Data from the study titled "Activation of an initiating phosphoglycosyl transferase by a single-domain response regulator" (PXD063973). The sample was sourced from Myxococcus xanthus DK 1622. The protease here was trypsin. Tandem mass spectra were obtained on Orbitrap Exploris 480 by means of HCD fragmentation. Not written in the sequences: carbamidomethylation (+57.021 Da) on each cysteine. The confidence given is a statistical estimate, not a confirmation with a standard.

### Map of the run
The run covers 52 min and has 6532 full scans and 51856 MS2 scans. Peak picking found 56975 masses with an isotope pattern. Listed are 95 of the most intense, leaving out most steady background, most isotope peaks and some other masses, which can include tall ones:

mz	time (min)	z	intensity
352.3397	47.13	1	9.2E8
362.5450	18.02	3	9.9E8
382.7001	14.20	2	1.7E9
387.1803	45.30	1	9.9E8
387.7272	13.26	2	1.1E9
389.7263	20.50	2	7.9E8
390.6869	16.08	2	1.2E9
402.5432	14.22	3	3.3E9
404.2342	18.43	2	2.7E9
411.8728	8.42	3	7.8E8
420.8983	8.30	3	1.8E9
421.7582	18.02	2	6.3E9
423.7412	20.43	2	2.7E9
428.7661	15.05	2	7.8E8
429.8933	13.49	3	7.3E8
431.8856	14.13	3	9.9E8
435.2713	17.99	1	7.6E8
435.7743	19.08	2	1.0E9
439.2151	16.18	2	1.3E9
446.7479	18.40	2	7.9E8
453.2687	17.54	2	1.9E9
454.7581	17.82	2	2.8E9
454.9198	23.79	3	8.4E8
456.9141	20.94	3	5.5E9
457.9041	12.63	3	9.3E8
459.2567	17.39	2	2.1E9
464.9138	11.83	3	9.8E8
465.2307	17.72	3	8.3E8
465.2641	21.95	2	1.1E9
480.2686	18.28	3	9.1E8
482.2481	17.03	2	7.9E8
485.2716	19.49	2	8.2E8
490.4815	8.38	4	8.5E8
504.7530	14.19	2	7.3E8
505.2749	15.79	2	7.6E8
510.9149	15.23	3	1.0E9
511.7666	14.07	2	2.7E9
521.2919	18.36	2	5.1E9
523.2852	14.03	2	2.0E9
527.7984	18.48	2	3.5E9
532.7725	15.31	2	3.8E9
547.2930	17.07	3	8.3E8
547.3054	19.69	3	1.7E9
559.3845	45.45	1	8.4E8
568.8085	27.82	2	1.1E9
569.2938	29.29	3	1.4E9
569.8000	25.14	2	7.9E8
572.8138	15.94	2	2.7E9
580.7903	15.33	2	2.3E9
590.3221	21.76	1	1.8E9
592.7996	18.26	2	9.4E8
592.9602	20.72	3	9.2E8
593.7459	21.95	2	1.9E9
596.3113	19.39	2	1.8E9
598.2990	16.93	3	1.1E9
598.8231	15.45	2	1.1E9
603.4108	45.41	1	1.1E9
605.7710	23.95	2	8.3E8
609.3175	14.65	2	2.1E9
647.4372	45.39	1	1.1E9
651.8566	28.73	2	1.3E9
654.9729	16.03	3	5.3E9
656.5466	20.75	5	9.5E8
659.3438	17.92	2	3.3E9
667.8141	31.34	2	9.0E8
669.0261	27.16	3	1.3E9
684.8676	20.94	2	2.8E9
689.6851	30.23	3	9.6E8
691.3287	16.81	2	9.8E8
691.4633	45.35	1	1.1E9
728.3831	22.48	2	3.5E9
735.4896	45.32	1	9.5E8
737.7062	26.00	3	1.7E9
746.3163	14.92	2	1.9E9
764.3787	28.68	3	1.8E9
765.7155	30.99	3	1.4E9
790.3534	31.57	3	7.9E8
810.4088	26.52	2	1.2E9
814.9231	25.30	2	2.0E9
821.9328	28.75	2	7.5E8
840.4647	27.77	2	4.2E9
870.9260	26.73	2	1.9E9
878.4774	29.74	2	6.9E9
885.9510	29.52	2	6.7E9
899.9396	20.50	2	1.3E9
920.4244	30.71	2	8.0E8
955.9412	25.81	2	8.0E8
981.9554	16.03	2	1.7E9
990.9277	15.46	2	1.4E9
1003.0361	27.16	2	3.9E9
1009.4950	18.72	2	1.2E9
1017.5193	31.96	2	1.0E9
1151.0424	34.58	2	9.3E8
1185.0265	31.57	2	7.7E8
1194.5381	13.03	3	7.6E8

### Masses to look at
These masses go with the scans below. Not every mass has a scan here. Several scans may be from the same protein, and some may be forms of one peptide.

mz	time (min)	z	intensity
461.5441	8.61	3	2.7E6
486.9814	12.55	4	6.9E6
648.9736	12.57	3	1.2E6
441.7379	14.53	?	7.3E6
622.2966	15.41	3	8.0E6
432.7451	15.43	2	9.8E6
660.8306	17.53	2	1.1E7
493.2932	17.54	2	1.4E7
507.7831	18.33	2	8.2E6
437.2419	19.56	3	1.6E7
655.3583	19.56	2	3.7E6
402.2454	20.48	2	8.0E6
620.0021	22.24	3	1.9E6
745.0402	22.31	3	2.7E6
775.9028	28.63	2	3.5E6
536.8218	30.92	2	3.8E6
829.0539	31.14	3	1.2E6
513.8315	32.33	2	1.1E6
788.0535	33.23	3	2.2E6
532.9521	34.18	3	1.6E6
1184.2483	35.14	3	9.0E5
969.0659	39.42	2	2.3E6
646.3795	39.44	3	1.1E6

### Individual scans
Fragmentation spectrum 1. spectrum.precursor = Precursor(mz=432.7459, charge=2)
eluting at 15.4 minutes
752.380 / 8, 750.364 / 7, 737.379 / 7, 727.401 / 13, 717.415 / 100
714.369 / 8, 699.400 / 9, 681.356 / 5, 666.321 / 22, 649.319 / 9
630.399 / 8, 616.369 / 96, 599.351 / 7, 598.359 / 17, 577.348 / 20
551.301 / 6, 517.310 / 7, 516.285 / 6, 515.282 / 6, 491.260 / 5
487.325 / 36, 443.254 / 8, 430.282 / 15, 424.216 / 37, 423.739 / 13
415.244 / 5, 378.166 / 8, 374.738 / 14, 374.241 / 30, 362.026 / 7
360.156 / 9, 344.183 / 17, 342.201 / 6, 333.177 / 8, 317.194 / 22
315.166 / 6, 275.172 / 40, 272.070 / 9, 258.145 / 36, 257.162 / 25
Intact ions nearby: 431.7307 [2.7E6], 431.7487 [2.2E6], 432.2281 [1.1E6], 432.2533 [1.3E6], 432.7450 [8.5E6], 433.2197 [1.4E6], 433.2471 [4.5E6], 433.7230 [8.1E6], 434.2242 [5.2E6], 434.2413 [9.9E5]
First choice: FTELVQK - very high
Source protein: Aldehyde dehydrogenase (MXAN_6986, Q1CWX3)
Matched peaks: 257.162 [y2-18], 258.145 [y2-17], 275.172 [y2], 342.201 [int(ELV)], 344.183 [int(TEL)], 360.156 [b3-18], 374.241 [y3], 378.166 [b3], 423.739 [precursor-18^2+], 443.254 [int(TELV)], 487.325 [y4], 598.359 [y5-18], 616.369 [y5], 699.400 [y6-18], 717.415 [y6]

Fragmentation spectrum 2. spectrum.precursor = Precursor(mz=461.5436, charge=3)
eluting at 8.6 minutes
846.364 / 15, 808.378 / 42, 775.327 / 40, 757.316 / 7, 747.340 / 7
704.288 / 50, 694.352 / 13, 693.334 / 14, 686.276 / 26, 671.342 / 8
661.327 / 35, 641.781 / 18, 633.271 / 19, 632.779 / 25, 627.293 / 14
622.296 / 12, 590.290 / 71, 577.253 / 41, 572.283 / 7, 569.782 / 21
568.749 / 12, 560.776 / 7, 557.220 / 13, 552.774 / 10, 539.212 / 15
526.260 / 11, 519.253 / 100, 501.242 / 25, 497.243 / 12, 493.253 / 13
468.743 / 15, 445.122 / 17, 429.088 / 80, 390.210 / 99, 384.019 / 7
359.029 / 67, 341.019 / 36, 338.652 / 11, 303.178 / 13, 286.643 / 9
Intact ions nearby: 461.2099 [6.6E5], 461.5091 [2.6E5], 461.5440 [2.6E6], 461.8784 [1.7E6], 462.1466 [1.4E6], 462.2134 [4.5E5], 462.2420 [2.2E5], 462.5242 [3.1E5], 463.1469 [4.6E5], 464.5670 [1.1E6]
First choice: EDSDKFAAESQR - very high
Source protein: acetyl-CoA C-acyltransferase (MXAN_5135, Q1D234)
Matched peaks: 286.643 [y5-18^2+], 303.178 [y2], 390.210 [y3], 501.242 [y4-18], 519.253 [y4], 526.260 [y9^2+], 557.220 [b5-18], 560.776 [y10-18^2+], 569.782 [y10^2+], 572.283 [y5-18], 590.290 [y5], 627.293 [y11^2+], 661.327 [y6], 704.288 [b6-18], 775.327 [b7-18], 846.364 [b8-18]

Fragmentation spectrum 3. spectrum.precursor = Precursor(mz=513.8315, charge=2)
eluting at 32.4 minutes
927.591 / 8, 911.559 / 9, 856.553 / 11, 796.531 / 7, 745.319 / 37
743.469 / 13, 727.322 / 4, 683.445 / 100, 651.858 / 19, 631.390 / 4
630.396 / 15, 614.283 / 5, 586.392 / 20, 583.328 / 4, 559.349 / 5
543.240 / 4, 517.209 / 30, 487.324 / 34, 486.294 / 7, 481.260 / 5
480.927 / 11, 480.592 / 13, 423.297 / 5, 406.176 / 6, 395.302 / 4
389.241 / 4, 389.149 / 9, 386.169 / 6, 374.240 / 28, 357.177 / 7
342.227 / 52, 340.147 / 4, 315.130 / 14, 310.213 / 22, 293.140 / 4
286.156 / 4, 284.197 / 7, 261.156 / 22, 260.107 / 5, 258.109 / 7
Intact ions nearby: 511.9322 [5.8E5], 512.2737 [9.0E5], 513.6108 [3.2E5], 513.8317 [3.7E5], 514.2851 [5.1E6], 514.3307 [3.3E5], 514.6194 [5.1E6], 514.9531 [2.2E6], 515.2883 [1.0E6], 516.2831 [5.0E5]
First choice: VALLAAVLEK - high
Source protein: DNA repair protein RadA (radA, Q1DCW0)
Matched peaks: 284.197 [b3], 389.241 [y3], 559.349 [y5], 743.469 [y7], 856.553 [y8], 927.591 [y9]
Apparently also in the isolation window: MAGEQIDIPVIIGGK/3 at m/z 514.29, with 260.107 [b3], 261.156 [y3], 374.240 [y4], 389.149 [b4], 487.324 [y5], 517.209 [b5], 586.392 [y6], 683.445 [y7], 745.319 [b7], 796.531 [y8], 911.559 [y9]

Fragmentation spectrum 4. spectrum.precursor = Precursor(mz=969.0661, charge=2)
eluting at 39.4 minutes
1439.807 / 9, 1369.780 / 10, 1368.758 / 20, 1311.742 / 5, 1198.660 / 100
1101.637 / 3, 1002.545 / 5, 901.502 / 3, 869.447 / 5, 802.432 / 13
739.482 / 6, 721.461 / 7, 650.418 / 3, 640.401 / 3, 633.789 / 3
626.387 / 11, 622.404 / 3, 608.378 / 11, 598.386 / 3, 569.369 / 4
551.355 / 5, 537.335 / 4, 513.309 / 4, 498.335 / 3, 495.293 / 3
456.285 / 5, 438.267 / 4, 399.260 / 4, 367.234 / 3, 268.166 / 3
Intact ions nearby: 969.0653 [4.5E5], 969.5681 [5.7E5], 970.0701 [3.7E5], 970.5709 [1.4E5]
First choice: VATLLAGLPVTVPAMTINR - high
Source protein: acetyl-CoA C-acyltransferase (MXAN_5135, Q1D234)
Matched peaks: 268.166 [int(GLP)], 367.234 [b4-18], 399.260 [int(ATLL)], 498.335 [b5], 551.355 [b6-18], 569.369 [b6], 608.378 [b7-18], 626.387 [b7], 721.461 [b8-18], 739.482 [b8], 802.432 [y7], 901.502 [y8], 1002.545 [y9], 1198.660 [y11], 1311.742 [y12], 1368.758 [y13], 1439.807 [y14]

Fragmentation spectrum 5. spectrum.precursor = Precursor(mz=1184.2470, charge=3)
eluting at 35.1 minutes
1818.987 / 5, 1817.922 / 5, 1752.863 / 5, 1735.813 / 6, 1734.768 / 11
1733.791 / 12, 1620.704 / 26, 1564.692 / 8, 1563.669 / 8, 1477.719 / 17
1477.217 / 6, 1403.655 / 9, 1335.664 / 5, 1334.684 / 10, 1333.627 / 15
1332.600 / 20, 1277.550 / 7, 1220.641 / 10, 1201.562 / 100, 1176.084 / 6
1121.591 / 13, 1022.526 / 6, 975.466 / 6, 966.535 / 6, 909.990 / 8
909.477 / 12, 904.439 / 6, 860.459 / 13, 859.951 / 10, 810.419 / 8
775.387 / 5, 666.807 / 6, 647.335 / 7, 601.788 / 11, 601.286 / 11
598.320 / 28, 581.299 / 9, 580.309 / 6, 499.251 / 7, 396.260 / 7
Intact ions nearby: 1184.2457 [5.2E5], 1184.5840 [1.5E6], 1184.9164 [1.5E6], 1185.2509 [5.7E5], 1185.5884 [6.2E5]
First choice: EAVAQVPGLKPEDIGDVVLGCAMPEAEQGMNVAR - high
Source protein: acetyl-CoA C-acyltransferase (MXAN_5135, Q1D234)
Matched peaks: 396.260 [int(PGLK)], 499.251 [b5], 580.309 [b6-18], 581.299 [b6-17], 598.320 [b6], 601.286 [y11^2+], 601.788 [y11^2+ M+1], 647.335 [y6], 666.807 [y12^2+], 775.387 [y7], 810.419 [b16^2+], 859.951 [b17^2+], 860.459 [b17^2+ M+1], 904.439 [y8], 909.477 [b18^2+], 975.466 [y9], 1201.562 [y11], 1332.600 [y12], 1334.684 [b13], 1403.655 [y13], 1477.217 [y28^2+], 1477.719 [y28^2+ M+1], 1563.669 [y14], 1620.704 [y15], 1733.791 [y16]

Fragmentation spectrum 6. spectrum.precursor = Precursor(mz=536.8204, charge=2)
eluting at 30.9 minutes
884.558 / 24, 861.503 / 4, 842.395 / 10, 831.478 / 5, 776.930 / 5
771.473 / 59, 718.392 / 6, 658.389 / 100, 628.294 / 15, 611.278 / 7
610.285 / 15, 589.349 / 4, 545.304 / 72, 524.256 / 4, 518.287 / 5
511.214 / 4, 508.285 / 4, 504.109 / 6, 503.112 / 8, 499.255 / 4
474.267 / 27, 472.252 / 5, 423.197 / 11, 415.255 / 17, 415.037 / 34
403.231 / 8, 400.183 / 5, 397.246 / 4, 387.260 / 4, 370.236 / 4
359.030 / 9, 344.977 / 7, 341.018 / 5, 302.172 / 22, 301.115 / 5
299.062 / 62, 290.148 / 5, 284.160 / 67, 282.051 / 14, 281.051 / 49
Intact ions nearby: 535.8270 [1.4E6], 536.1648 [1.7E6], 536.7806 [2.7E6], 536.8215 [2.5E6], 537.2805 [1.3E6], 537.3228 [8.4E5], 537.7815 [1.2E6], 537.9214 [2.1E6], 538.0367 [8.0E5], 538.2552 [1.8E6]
First choice: STLLLAALDR - very high
Source protein: DNA repair protein RadA (radA, Q1DCW0)
Matched peaks: 284.160 [b3-18], 290.148 [y2], 302.172 [b3], 387.260 [a4], 397.246 [b4-18], 403.231 [y3], 415.255 [b4], 474.267 [y4], 545.304 [y5], 658.389 [y6], 771.473 [y7], 884.558 [y8]

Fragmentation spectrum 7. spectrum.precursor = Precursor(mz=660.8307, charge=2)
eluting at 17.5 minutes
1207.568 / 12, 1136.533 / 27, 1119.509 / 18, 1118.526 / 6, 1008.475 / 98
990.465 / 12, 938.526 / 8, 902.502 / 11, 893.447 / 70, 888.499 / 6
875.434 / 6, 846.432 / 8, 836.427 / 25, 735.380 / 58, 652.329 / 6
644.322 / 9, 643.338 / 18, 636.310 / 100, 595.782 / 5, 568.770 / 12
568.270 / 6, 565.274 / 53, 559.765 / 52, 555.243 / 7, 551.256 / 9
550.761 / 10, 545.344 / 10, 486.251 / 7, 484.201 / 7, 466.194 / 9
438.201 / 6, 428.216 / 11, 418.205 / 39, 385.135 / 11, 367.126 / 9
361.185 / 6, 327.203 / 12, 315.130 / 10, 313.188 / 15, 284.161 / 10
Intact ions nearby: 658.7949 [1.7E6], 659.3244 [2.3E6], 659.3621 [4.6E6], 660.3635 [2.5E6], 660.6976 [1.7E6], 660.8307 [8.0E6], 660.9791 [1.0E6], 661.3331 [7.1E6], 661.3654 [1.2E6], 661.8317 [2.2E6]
First choice: LAQDGTVAFGGER - very high
Source protein: Aldehyde dehydrogenase (MXAN_6986, Q1CWX3)
Matched peaks: 313.188 [b3], 315.130 [int(AQD)], 361.185 [y3], 418.205 [y4], 428.216 [b4], 559.765 [y11-18^2+], 565.274 [y5], 568.270 [b6-18], 568.770 [y11^2+], 595.782 [y12-17^2+], 636.310 [y6], 735.380 [y7], 836.427 [y8], 875.434 [y9-18], 893.447 [y9], 990.465 [y10-18], 1008.475 [y10], 1118.526 [y11-18], 1119.509 [y11-17], 1136.533 [y11], 1207.568 [y12]

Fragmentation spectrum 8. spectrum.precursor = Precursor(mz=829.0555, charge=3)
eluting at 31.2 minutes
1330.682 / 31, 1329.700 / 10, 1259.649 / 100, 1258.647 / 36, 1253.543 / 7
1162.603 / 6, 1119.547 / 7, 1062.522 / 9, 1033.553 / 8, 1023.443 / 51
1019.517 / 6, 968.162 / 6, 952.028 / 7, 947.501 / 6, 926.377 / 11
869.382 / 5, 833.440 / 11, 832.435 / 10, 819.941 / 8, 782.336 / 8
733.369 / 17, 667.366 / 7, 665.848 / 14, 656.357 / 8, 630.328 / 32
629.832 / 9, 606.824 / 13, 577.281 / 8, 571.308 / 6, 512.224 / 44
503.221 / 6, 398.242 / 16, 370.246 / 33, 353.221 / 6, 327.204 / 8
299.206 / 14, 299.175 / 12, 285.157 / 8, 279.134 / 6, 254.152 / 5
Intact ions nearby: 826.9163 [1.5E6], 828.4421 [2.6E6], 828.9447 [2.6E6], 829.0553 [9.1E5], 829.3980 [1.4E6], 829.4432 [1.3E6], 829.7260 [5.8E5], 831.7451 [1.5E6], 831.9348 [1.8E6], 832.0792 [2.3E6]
First choice: LATGEYLGAWGLTEPGSGSDASSMK - high
Source protein: Cyclohex-1-ene-1-carbonyl-CoA dehydrogenase (HNV28_13065, A0A7Y4MR75)
Matched peaks: 503.221 [y11-18^2+], 512.224 [y11^2+], 782.336 [y8], 869.382 [y9], 926.377 [y10], 1023.443 [y11], 1062.522 [b10], 1119.547 [b11], 1253.543 [y13]
Apparently also in the isolation window: GLGVAPESLVGVCLER/2 at m/z 828.45, with 327.204 [b4], 398.242 [b5], 577.281 [y4], 733.369 [y6], 832.435 [y7], 1258.647 [y11]

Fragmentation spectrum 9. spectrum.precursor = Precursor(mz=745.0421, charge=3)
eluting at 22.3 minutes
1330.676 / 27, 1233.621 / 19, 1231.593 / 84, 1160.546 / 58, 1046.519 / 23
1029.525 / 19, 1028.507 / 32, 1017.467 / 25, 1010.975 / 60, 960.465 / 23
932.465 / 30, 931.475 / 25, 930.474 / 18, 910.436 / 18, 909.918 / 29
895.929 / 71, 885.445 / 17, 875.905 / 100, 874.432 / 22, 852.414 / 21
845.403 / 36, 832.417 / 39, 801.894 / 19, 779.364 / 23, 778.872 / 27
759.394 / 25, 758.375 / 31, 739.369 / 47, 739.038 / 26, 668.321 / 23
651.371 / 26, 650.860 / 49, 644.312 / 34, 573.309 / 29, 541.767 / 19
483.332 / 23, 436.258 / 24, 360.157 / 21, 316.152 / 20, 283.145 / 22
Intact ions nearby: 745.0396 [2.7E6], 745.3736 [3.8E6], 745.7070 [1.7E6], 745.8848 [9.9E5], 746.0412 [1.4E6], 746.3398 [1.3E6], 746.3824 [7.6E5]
First choice: VLTETSSGGAVANDVCVHFAAK - high
Source protein: Aldehyde dehydrogenase (MXAN_6986, Q1CWX3)
Matched peaks: 436.258 [y4], 573.309 [y5], 739.038 [precursor-18^3+], 739.369 [precursor-17^3+], 758.375 [y15^2+], 801.894 [y16^2+], 832.417 [b9], 845.403 [y17^2+], 885.445 [b10-18], 895.929 [y18^2+], 931.475 [y8], 960.465 [y19^2+], 1010.975 [y20^2+], 1028.507 [y9-18], 1046.519 [y9], 1160.546 [y10], 1231.593 [y11], 1330.676 [y12]

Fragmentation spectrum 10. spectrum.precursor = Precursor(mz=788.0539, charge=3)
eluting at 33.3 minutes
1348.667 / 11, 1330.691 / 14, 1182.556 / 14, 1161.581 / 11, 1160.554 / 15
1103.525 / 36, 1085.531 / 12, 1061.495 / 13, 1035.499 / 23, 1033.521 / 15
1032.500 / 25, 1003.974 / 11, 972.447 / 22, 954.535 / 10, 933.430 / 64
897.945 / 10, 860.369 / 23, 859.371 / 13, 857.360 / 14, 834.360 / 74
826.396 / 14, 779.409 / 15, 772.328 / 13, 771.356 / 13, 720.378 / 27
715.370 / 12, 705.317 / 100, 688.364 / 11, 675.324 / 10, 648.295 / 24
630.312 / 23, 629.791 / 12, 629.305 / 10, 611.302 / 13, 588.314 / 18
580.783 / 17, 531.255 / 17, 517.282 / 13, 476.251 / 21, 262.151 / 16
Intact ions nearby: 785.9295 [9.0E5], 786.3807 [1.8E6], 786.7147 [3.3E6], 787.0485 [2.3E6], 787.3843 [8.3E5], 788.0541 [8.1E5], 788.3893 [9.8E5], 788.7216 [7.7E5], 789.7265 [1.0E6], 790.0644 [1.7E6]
First choice: MLKEAFPEDVVAVVEGGAEESR - high
Source protein: Aldehyde dehydrogenase (MXAN_6986, Q1CWX3)
Matched peaks: 262.151 [y2], 476.251 [int(KEAF)], 531.255 [b9^2+], 580.783 [b10^2+], 611.302 [int(PEDVVA)], 630.312 [b11^2+], 648.295 [y6], 705.317 [y7], 715.370 [b13^2+], 720.378 [b6], 834.360 [y8], 933.430 [y9], 1032.500 [y10], 1061.495 [b9], 1085.531 [y11-18], 1103.525 [y11], 1160.554 [b10], 1330.691 [b12]

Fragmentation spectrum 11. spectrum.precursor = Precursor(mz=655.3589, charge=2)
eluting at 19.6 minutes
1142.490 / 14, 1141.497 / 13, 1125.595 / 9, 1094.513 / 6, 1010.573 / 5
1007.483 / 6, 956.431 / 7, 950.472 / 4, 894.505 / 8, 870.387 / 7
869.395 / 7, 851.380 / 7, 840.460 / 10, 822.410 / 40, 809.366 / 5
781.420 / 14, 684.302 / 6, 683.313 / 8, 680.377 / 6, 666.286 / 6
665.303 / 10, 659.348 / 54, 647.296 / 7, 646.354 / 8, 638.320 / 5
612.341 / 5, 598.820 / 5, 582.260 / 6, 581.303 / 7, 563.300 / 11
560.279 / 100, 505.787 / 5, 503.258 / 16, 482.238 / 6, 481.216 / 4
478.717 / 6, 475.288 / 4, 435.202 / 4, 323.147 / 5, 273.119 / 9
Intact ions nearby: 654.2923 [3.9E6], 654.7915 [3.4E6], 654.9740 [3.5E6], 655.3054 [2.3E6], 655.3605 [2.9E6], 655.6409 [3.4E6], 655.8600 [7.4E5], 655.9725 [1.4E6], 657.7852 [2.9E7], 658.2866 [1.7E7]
First choice: LADGLDLHSQIK - high
Source protein: Dps family protein (MXAN_1562, Q1DC09)
Matched peaks: 475.288 [y4], 505.787 [y9^2+], 563.300 [y10^2+], 598.820 [y11^2+], 612.341 [y5], 646.354 [precursor-18^2+], 840.460 [y7], 1010.573 [y9], 1125.595 [y10]
Apparently also in the isolation window: NAHSATTWSGQYVGGAEAR/3 at m/z 654.97, with 323.147 [b3], 481.216 [b5], 503.258 [y5], 560.279 [y6], 582.260 [b6], 659.348 [y7], 683.313 [b7], 822.410 [y8], 869.395 [b8], 950.472 [y9], 956.431 [b9]

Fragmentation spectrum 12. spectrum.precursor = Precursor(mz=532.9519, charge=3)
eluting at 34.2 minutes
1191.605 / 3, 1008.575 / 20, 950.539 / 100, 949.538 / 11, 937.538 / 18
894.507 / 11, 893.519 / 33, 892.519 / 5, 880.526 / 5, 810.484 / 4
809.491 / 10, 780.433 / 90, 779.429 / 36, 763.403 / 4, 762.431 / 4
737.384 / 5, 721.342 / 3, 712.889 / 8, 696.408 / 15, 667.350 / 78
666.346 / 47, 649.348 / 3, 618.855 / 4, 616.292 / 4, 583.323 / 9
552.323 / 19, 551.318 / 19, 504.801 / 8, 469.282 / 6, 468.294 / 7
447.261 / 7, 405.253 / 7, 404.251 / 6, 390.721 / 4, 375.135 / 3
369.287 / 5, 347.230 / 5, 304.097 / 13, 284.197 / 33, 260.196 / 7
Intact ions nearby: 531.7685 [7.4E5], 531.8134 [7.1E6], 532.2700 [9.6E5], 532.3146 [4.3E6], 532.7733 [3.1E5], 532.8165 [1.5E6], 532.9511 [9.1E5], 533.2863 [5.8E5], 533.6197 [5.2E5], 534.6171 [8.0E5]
First choice: ATGMDIAGAIIDHALK - very high
Source protein: Ribosomal protein S6 modification protein (rimK, Q1DFE7)
Matched peaks: 260.196 [y2], 304.097 [int(GMD)], 405.253 [y7^2+], 468.294 [y4], 469.282 [y9^2+], 504.801 [y10^2+], 552.323 [y11-18^2+], 583.323 [y5], 618.855 [y12^2+], 696.408 [y6], 712.889 [y14^2+], 763.403 [y15^2+], 809.491 [y7], 880.526 [y8], 937.538 [y9], 1008.575 [y10]
Apparently also in the isolation window: LGLLDFGSIK/2 at m/z 531.81, with 284.197 [b3], 347.230 [y3], 404.251 [y4], 551.318 [y5], 666.346 [y6], 779.429 [y7], 892.519 [y8], 949.538 [y9]

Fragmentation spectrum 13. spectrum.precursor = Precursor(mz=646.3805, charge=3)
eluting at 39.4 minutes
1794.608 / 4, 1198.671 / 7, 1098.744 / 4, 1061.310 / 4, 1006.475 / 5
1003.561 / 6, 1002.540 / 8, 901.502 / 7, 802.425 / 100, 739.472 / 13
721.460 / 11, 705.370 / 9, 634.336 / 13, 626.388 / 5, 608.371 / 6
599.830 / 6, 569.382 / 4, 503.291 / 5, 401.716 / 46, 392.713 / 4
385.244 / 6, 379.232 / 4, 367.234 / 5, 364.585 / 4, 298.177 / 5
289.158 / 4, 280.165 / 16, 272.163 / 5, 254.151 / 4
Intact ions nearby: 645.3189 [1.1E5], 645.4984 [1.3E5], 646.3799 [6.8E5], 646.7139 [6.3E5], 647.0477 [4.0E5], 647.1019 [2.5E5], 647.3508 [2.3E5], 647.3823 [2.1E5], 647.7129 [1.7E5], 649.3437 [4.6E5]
Same neutral mass as scan 4, at another charge and at about the same time. The peaks in common include that scan's b7, b8, y7, y8, y9 and y11.
First choice: VATLLAGLPVTVPAMTINR - very high
Source protein: acetyl-CoA C-acyltransferase (MXAN_5135, Q1D234)
Matched peaks: 254.151 [b3-18], 272.163 [b3], 280.165 [int(PVT-18)], 289.158 [y2], 298.177 [int(PVT)], 367.234 [b4-18], 385.244 [b4], 392.713 [y7-18^2+], 401.716 [y7^2+], 503.291 [y4], 599.830 [y11^2+], 608.371 [b7-18], 626.388 [b7], 634.336 [y5], 705.370 [y6], 721.460 [b8-18], 739.472 [b8], 802.425 [y7], 901.502 [y8], 1002.540 [y9], 1198.671 [y11]

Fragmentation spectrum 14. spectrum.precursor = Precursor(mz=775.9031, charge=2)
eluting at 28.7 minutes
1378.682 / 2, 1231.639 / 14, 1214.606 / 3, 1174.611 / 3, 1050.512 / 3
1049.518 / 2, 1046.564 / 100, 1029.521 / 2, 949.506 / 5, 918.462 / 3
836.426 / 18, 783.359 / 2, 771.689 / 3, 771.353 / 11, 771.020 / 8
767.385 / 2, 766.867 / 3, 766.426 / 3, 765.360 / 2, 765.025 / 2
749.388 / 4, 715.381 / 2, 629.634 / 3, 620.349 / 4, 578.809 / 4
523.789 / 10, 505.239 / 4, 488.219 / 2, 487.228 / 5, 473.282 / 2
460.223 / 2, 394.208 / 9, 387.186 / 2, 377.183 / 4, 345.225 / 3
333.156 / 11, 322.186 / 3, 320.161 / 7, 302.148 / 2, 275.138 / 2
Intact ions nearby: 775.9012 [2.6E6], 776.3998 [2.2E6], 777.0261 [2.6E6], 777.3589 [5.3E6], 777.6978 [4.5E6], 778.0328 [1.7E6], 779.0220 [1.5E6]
First choice: TAFGQPISEFQGLR - very high
Source protein: Cyclohex-1-ene-1-carbonyl-CoA dehydrogenase (HNV28_13065, A0A7Y4MR75)
Matched peaks: 302.148 [b3-18], 320.161 [b3], 333.156 [int(FGQ)], 345.225 [y3], 377.183 [b4], 473.282 [y4], 487.228 [b5-18], 488.219 [b5-17], 505.239 [b5], 523.789 [y9^2+], 578.809 [y10-18^2+], 620.349 [y5], 715.381 [b7], 749.388 [y6], 767.385 [precursor-17^2+], 836.426 [y7], 949.506 [y8], 1029.521 [y9-17], 1046.564 [y9], 1174.611 [y10], 1214.606 [y11-17], 1231.639 [y11]

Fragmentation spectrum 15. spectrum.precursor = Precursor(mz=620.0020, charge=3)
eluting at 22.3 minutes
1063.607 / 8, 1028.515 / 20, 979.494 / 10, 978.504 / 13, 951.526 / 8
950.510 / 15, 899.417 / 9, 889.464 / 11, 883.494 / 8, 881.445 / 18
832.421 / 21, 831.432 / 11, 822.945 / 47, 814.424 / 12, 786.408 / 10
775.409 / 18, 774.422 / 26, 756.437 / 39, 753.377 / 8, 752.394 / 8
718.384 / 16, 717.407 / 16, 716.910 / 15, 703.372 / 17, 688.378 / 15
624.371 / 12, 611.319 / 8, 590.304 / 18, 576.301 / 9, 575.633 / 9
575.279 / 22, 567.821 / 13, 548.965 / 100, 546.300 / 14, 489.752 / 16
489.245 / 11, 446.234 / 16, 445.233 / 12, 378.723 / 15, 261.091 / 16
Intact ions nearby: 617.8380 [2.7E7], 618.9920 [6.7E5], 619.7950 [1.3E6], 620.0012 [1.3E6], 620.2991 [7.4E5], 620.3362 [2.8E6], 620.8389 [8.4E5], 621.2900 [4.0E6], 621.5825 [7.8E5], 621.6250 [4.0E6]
First choice: VNPN[Deamidated]GGAIALGHPLGVSGAR - high
Source protein: acetyl-CoA C-acyltransferase (MXAN_5135, Q1D234)
Matched peaks: 378.723 [y8^2+], 546.300 [y6], 548.965 [y18^3+], 567.821 [y12^2+], 624.371 [y13^2+], 716.910 [y16^2+], 717.407 [y16^2+ M+1], 756.437 [y8], 774.422 [y17^2+], 814.424 [y18-17^2+], 822.945 [y18^2+], 950.510 [y10], 1063.607 [y11]

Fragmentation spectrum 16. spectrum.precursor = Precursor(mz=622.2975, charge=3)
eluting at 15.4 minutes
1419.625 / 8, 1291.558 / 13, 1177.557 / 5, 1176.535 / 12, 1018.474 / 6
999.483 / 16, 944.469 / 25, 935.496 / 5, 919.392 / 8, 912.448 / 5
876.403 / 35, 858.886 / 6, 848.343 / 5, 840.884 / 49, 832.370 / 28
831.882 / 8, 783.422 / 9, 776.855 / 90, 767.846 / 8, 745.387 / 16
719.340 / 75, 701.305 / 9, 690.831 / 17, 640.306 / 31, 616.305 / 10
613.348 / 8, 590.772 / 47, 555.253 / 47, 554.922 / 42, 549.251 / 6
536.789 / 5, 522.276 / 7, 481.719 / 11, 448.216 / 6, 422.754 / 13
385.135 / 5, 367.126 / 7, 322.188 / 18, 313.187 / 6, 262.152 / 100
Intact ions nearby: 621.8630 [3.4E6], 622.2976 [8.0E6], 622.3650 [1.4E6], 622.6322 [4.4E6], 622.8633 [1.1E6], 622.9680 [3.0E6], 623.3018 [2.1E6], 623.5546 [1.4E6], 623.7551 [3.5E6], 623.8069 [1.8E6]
First choice: LAQDGTVAFGGERDADSR - very high
Source protein: Aldehyde dehydrogenase (MXAN_6986, Q1CWX3)
Matched peaks: 262.152 [y2], 313.187 [b3], 448.216 [y4], 481.719 [y9^2+], 555.253 [y10^2+], 590.772 [y11^2+], 640.306 [y12^2+], 690.831 [y13^2+], 719.340 [y6], 767.846 [y15-18^2+], 776.855 [y15^2+], 831.882 [y16-18^2+], 832.370 [y16-17^2+], 840.884 [y16^2+], 876.403 [y17^2+], 999.483 [b11-18]

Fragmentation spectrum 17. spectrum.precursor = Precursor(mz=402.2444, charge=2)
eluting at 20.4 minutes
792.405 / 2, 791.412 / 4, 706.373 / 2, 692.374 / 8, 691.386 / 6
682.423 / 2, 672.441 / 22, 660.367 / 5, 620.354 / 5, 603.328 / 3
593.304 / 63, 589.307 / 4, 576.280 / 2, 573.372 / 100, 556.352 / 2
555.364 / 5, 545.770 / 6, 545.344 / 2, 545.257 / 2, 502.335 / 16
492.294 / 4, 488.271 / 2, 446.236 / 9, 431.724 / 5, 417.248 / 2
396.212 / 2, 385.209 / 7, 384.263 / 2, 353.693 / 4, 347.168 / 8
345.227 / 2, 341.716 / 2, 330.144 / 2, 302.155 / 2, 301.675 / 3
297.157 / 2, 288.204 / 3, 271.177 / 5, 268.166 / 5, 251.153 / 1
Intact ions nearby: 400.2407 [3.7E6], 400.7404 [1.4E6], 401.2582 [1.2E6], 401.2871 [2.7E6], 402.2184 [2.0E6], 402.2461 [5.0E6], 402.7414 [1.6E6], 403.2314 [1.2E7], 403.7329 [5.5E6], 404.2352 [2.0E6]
First choice: MVATILR - very high
Source protein: acetyl-CoA C-acyltransferase (MXAN_5135, Q1D234)
Matched peaks: 271.177 [y2-17], 288.204 [y2], 302.155 [b3], 384.263 [y3-17], 502.335 [y4], 555.364 [y5-18], 573.372 [y5], 672.441 [y6]

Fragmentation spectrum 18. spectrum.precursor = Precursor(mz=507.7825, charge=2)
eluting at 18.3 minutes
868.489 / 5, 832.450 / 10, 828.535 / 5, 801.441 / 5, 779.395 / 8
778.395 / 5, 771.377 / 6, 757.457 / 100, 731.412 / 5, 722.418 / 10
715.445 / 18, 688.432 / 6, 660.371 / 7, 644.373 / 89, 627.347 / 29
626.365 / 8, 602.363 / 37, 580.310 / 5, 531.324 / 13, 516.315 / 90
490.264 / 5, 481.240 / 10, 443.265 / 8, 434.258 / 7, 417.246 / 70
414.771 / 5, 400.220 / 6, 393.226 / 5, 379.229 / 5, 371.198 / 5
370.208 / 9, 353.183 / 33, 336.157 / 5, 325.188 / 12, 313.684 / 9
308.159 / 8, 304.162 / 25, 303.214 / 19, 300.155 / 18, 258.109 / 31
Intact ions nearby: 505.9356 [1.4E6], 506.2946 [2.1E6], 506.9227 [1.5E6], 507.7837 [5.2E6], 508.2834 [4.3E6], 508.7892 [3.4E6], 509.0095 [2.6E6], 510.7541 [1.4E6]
First choice: EQLQVLER - very high
Source protein: Aldehyde dehydrogenase (MXAN_6986, Q1CWX3)
Matched peaks: 258.109 [b2], 304.162 [y2], 313.684 [y5-18^2+], 353.183 [b3-18], 370.208 [int(QLQ)], 379.229 [y6^2+], 400.220 [y3-17], 417.246 [y3], 434.258 [y7-18^2+], 443.265 [y7^2+], 481.240 [b4-18], 516.315 [y4], 580.310 [b5-18], 626.365 [y5-18], 627.347 [y5-17], 644.373 [y5], 757.457 [y6], 868.489 [y7-17]

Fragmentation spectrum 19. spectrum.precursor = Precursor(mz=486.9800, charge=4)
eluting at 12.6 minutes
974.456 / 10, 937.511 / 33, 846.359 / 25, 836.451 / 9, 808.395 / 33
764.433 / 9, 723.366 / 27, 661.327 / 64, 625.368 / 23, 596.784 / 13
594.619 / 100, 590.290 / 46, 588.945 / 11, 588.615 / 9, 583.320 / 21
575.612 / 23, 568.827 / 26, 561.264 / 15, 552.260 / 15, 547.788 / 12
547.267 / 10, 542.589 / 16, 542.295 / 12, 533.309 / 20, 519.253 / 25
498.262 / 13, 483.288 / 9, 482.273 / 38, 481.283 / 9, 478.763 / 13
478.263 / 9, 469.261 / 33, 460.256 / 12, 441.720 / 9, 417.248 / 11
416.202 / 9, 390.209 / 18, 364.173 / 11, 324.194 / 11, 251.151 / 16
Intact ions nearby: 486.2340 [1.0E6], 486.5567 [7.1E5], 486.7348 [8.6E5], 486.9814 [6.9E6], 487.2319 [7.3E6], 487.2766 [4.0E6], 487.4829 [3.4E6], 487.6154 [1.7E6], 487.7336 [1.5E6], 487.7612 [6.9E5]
Relative to scan 2, the neutral mass is about 562.28 Da heavier. Recurring here: that scan's y3, y4, y5 and y6.
First choice: YGVSREDSDKFAAESQR - very high
Source protein: acetyl-CoA C-acyltransferase (MXAN_5135, Q1D234)
Matched peaks: 390.209 [y3], 519.253 [y4], 542.589 [y14^3+], 561.264 [y10-17^2+], 575.612 [y15^3+], 590.290 [y5], 594.619 [y16^3+], 661.327 [y6], 808.395 [y7]

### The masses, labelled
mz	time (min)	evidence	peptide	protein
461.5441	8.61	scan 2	EDSDKFAAESQR	acetyl-CoA C-acyltransferase (Q1D234)
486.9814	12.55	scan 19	YGVSREDSDKFAAESQR	acetyl-CoA C-acyltransferase (Q1D234)
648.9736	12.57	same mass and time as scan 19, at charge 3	YGVSREDSDKFAAESQR	acetyl-CoA C-acyltransferase (Q1D234)
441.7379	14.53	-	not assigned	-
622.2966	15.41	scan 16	LAQDGTVAFGGERDADSR	Aldehyde dehydrogenase (Q1CWX3)
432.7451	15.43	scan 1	FTELVQK	Aldehyde dehydrogenase (Q1CWX3)
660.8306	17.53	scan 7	LAQDGTVAFGGER	Aldehyde dehydrogenase (Q1CWX3)
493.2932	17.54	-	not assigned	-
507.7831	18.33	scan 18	EQLQVLER	Aldehyde dehydrogenase (Q1CWX3)
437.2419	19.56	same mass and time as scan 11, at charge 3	LADGLDLHSQIK	Dps family protein (Q1DC09)
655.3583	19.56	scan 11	LADGLDLHSQIK	Dps family protein (Q1DC09)
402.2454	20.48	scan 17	MVATILR	acetyl-CoA C-acyltransferase (Q1D234)
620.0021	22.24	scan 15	VNPN[Deamidated]GGAIALGHPLGVSGAR	acetyl-CoA C-acyltransferase (Q1D234)
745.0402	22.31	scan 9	VLTETSSGGAVANDVCVHFAAK	Aldehyde dehydrogenase (Q1CWX3)
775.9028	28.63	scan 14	TAFGQPISEFQGLR	Cyclohex-1-ene-1-carbonyl-CoA dehydrogenase (A0A7Y4MR75)
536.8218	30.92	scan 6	STLLLAALDR	radA
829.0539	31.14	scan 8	LATGEYLGAWGLTEPGSGSDASSMK	Cyclohex-1-ene-1-carbonyl-CoA dehydrogenase (A0A7Y4MR75)
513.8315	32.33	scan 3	VALLAAVLEK	radA
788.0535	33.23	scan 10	MLKEAFPEDVVAVVEGGAEESR	Aldehyde dehydrogenase (Q1CWX3)
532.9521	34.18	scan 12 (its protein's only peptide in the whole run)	ATGMDIAGAIIDHALK	rimK (rests on one peptide)
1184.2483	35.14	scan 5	EAVAQVPGLKPEDIGDVVLGCAMPEAEQGMNVAR	acetyl-CoA C-acyltransferase (Q1D234)
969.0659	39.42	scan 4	VATLLAGLPVTVPAMTINR	acetyl-CoA C-acyltransferase (Q1D234)
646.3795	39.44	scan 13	VATLLAGLPVTVPAMTINR	acetyl-CoA C-acyltransferase (Q1D234)

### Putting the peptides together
- Scans 1, 7, 9, 10, 16 and 18: 6 peptides of Aldehyde dehydrogenase (MXAN_6986, Q1CWX3). These scans cover residues 41-48, 166-187, 273-279, 310-327 and 390-411 of its 468 residues.
- Scans 2, 4, 5, 13, 15, 17 and 19: 6 peptides of acetyl-CoA C-acyltransferase (MXAN_5135, Q1D234). These scans cover residues 47-99, 169-185 and 343-369 of its 399 residues.
- Scans 3 and 6: 2 peptides of DNA repair protein RadA (radA, Q1DCW0). These scans cover residues 103-112 and 332-341 of its 455 residues.
- Scans 8 and 14: 2 peptides of Cyclohex-1-ene-1-carbonyl-CoA dehydrogenase (HNV28_13065, A0A7Y4MR75). These scans cover residues 114-138 and 269-282 of its 381 residues.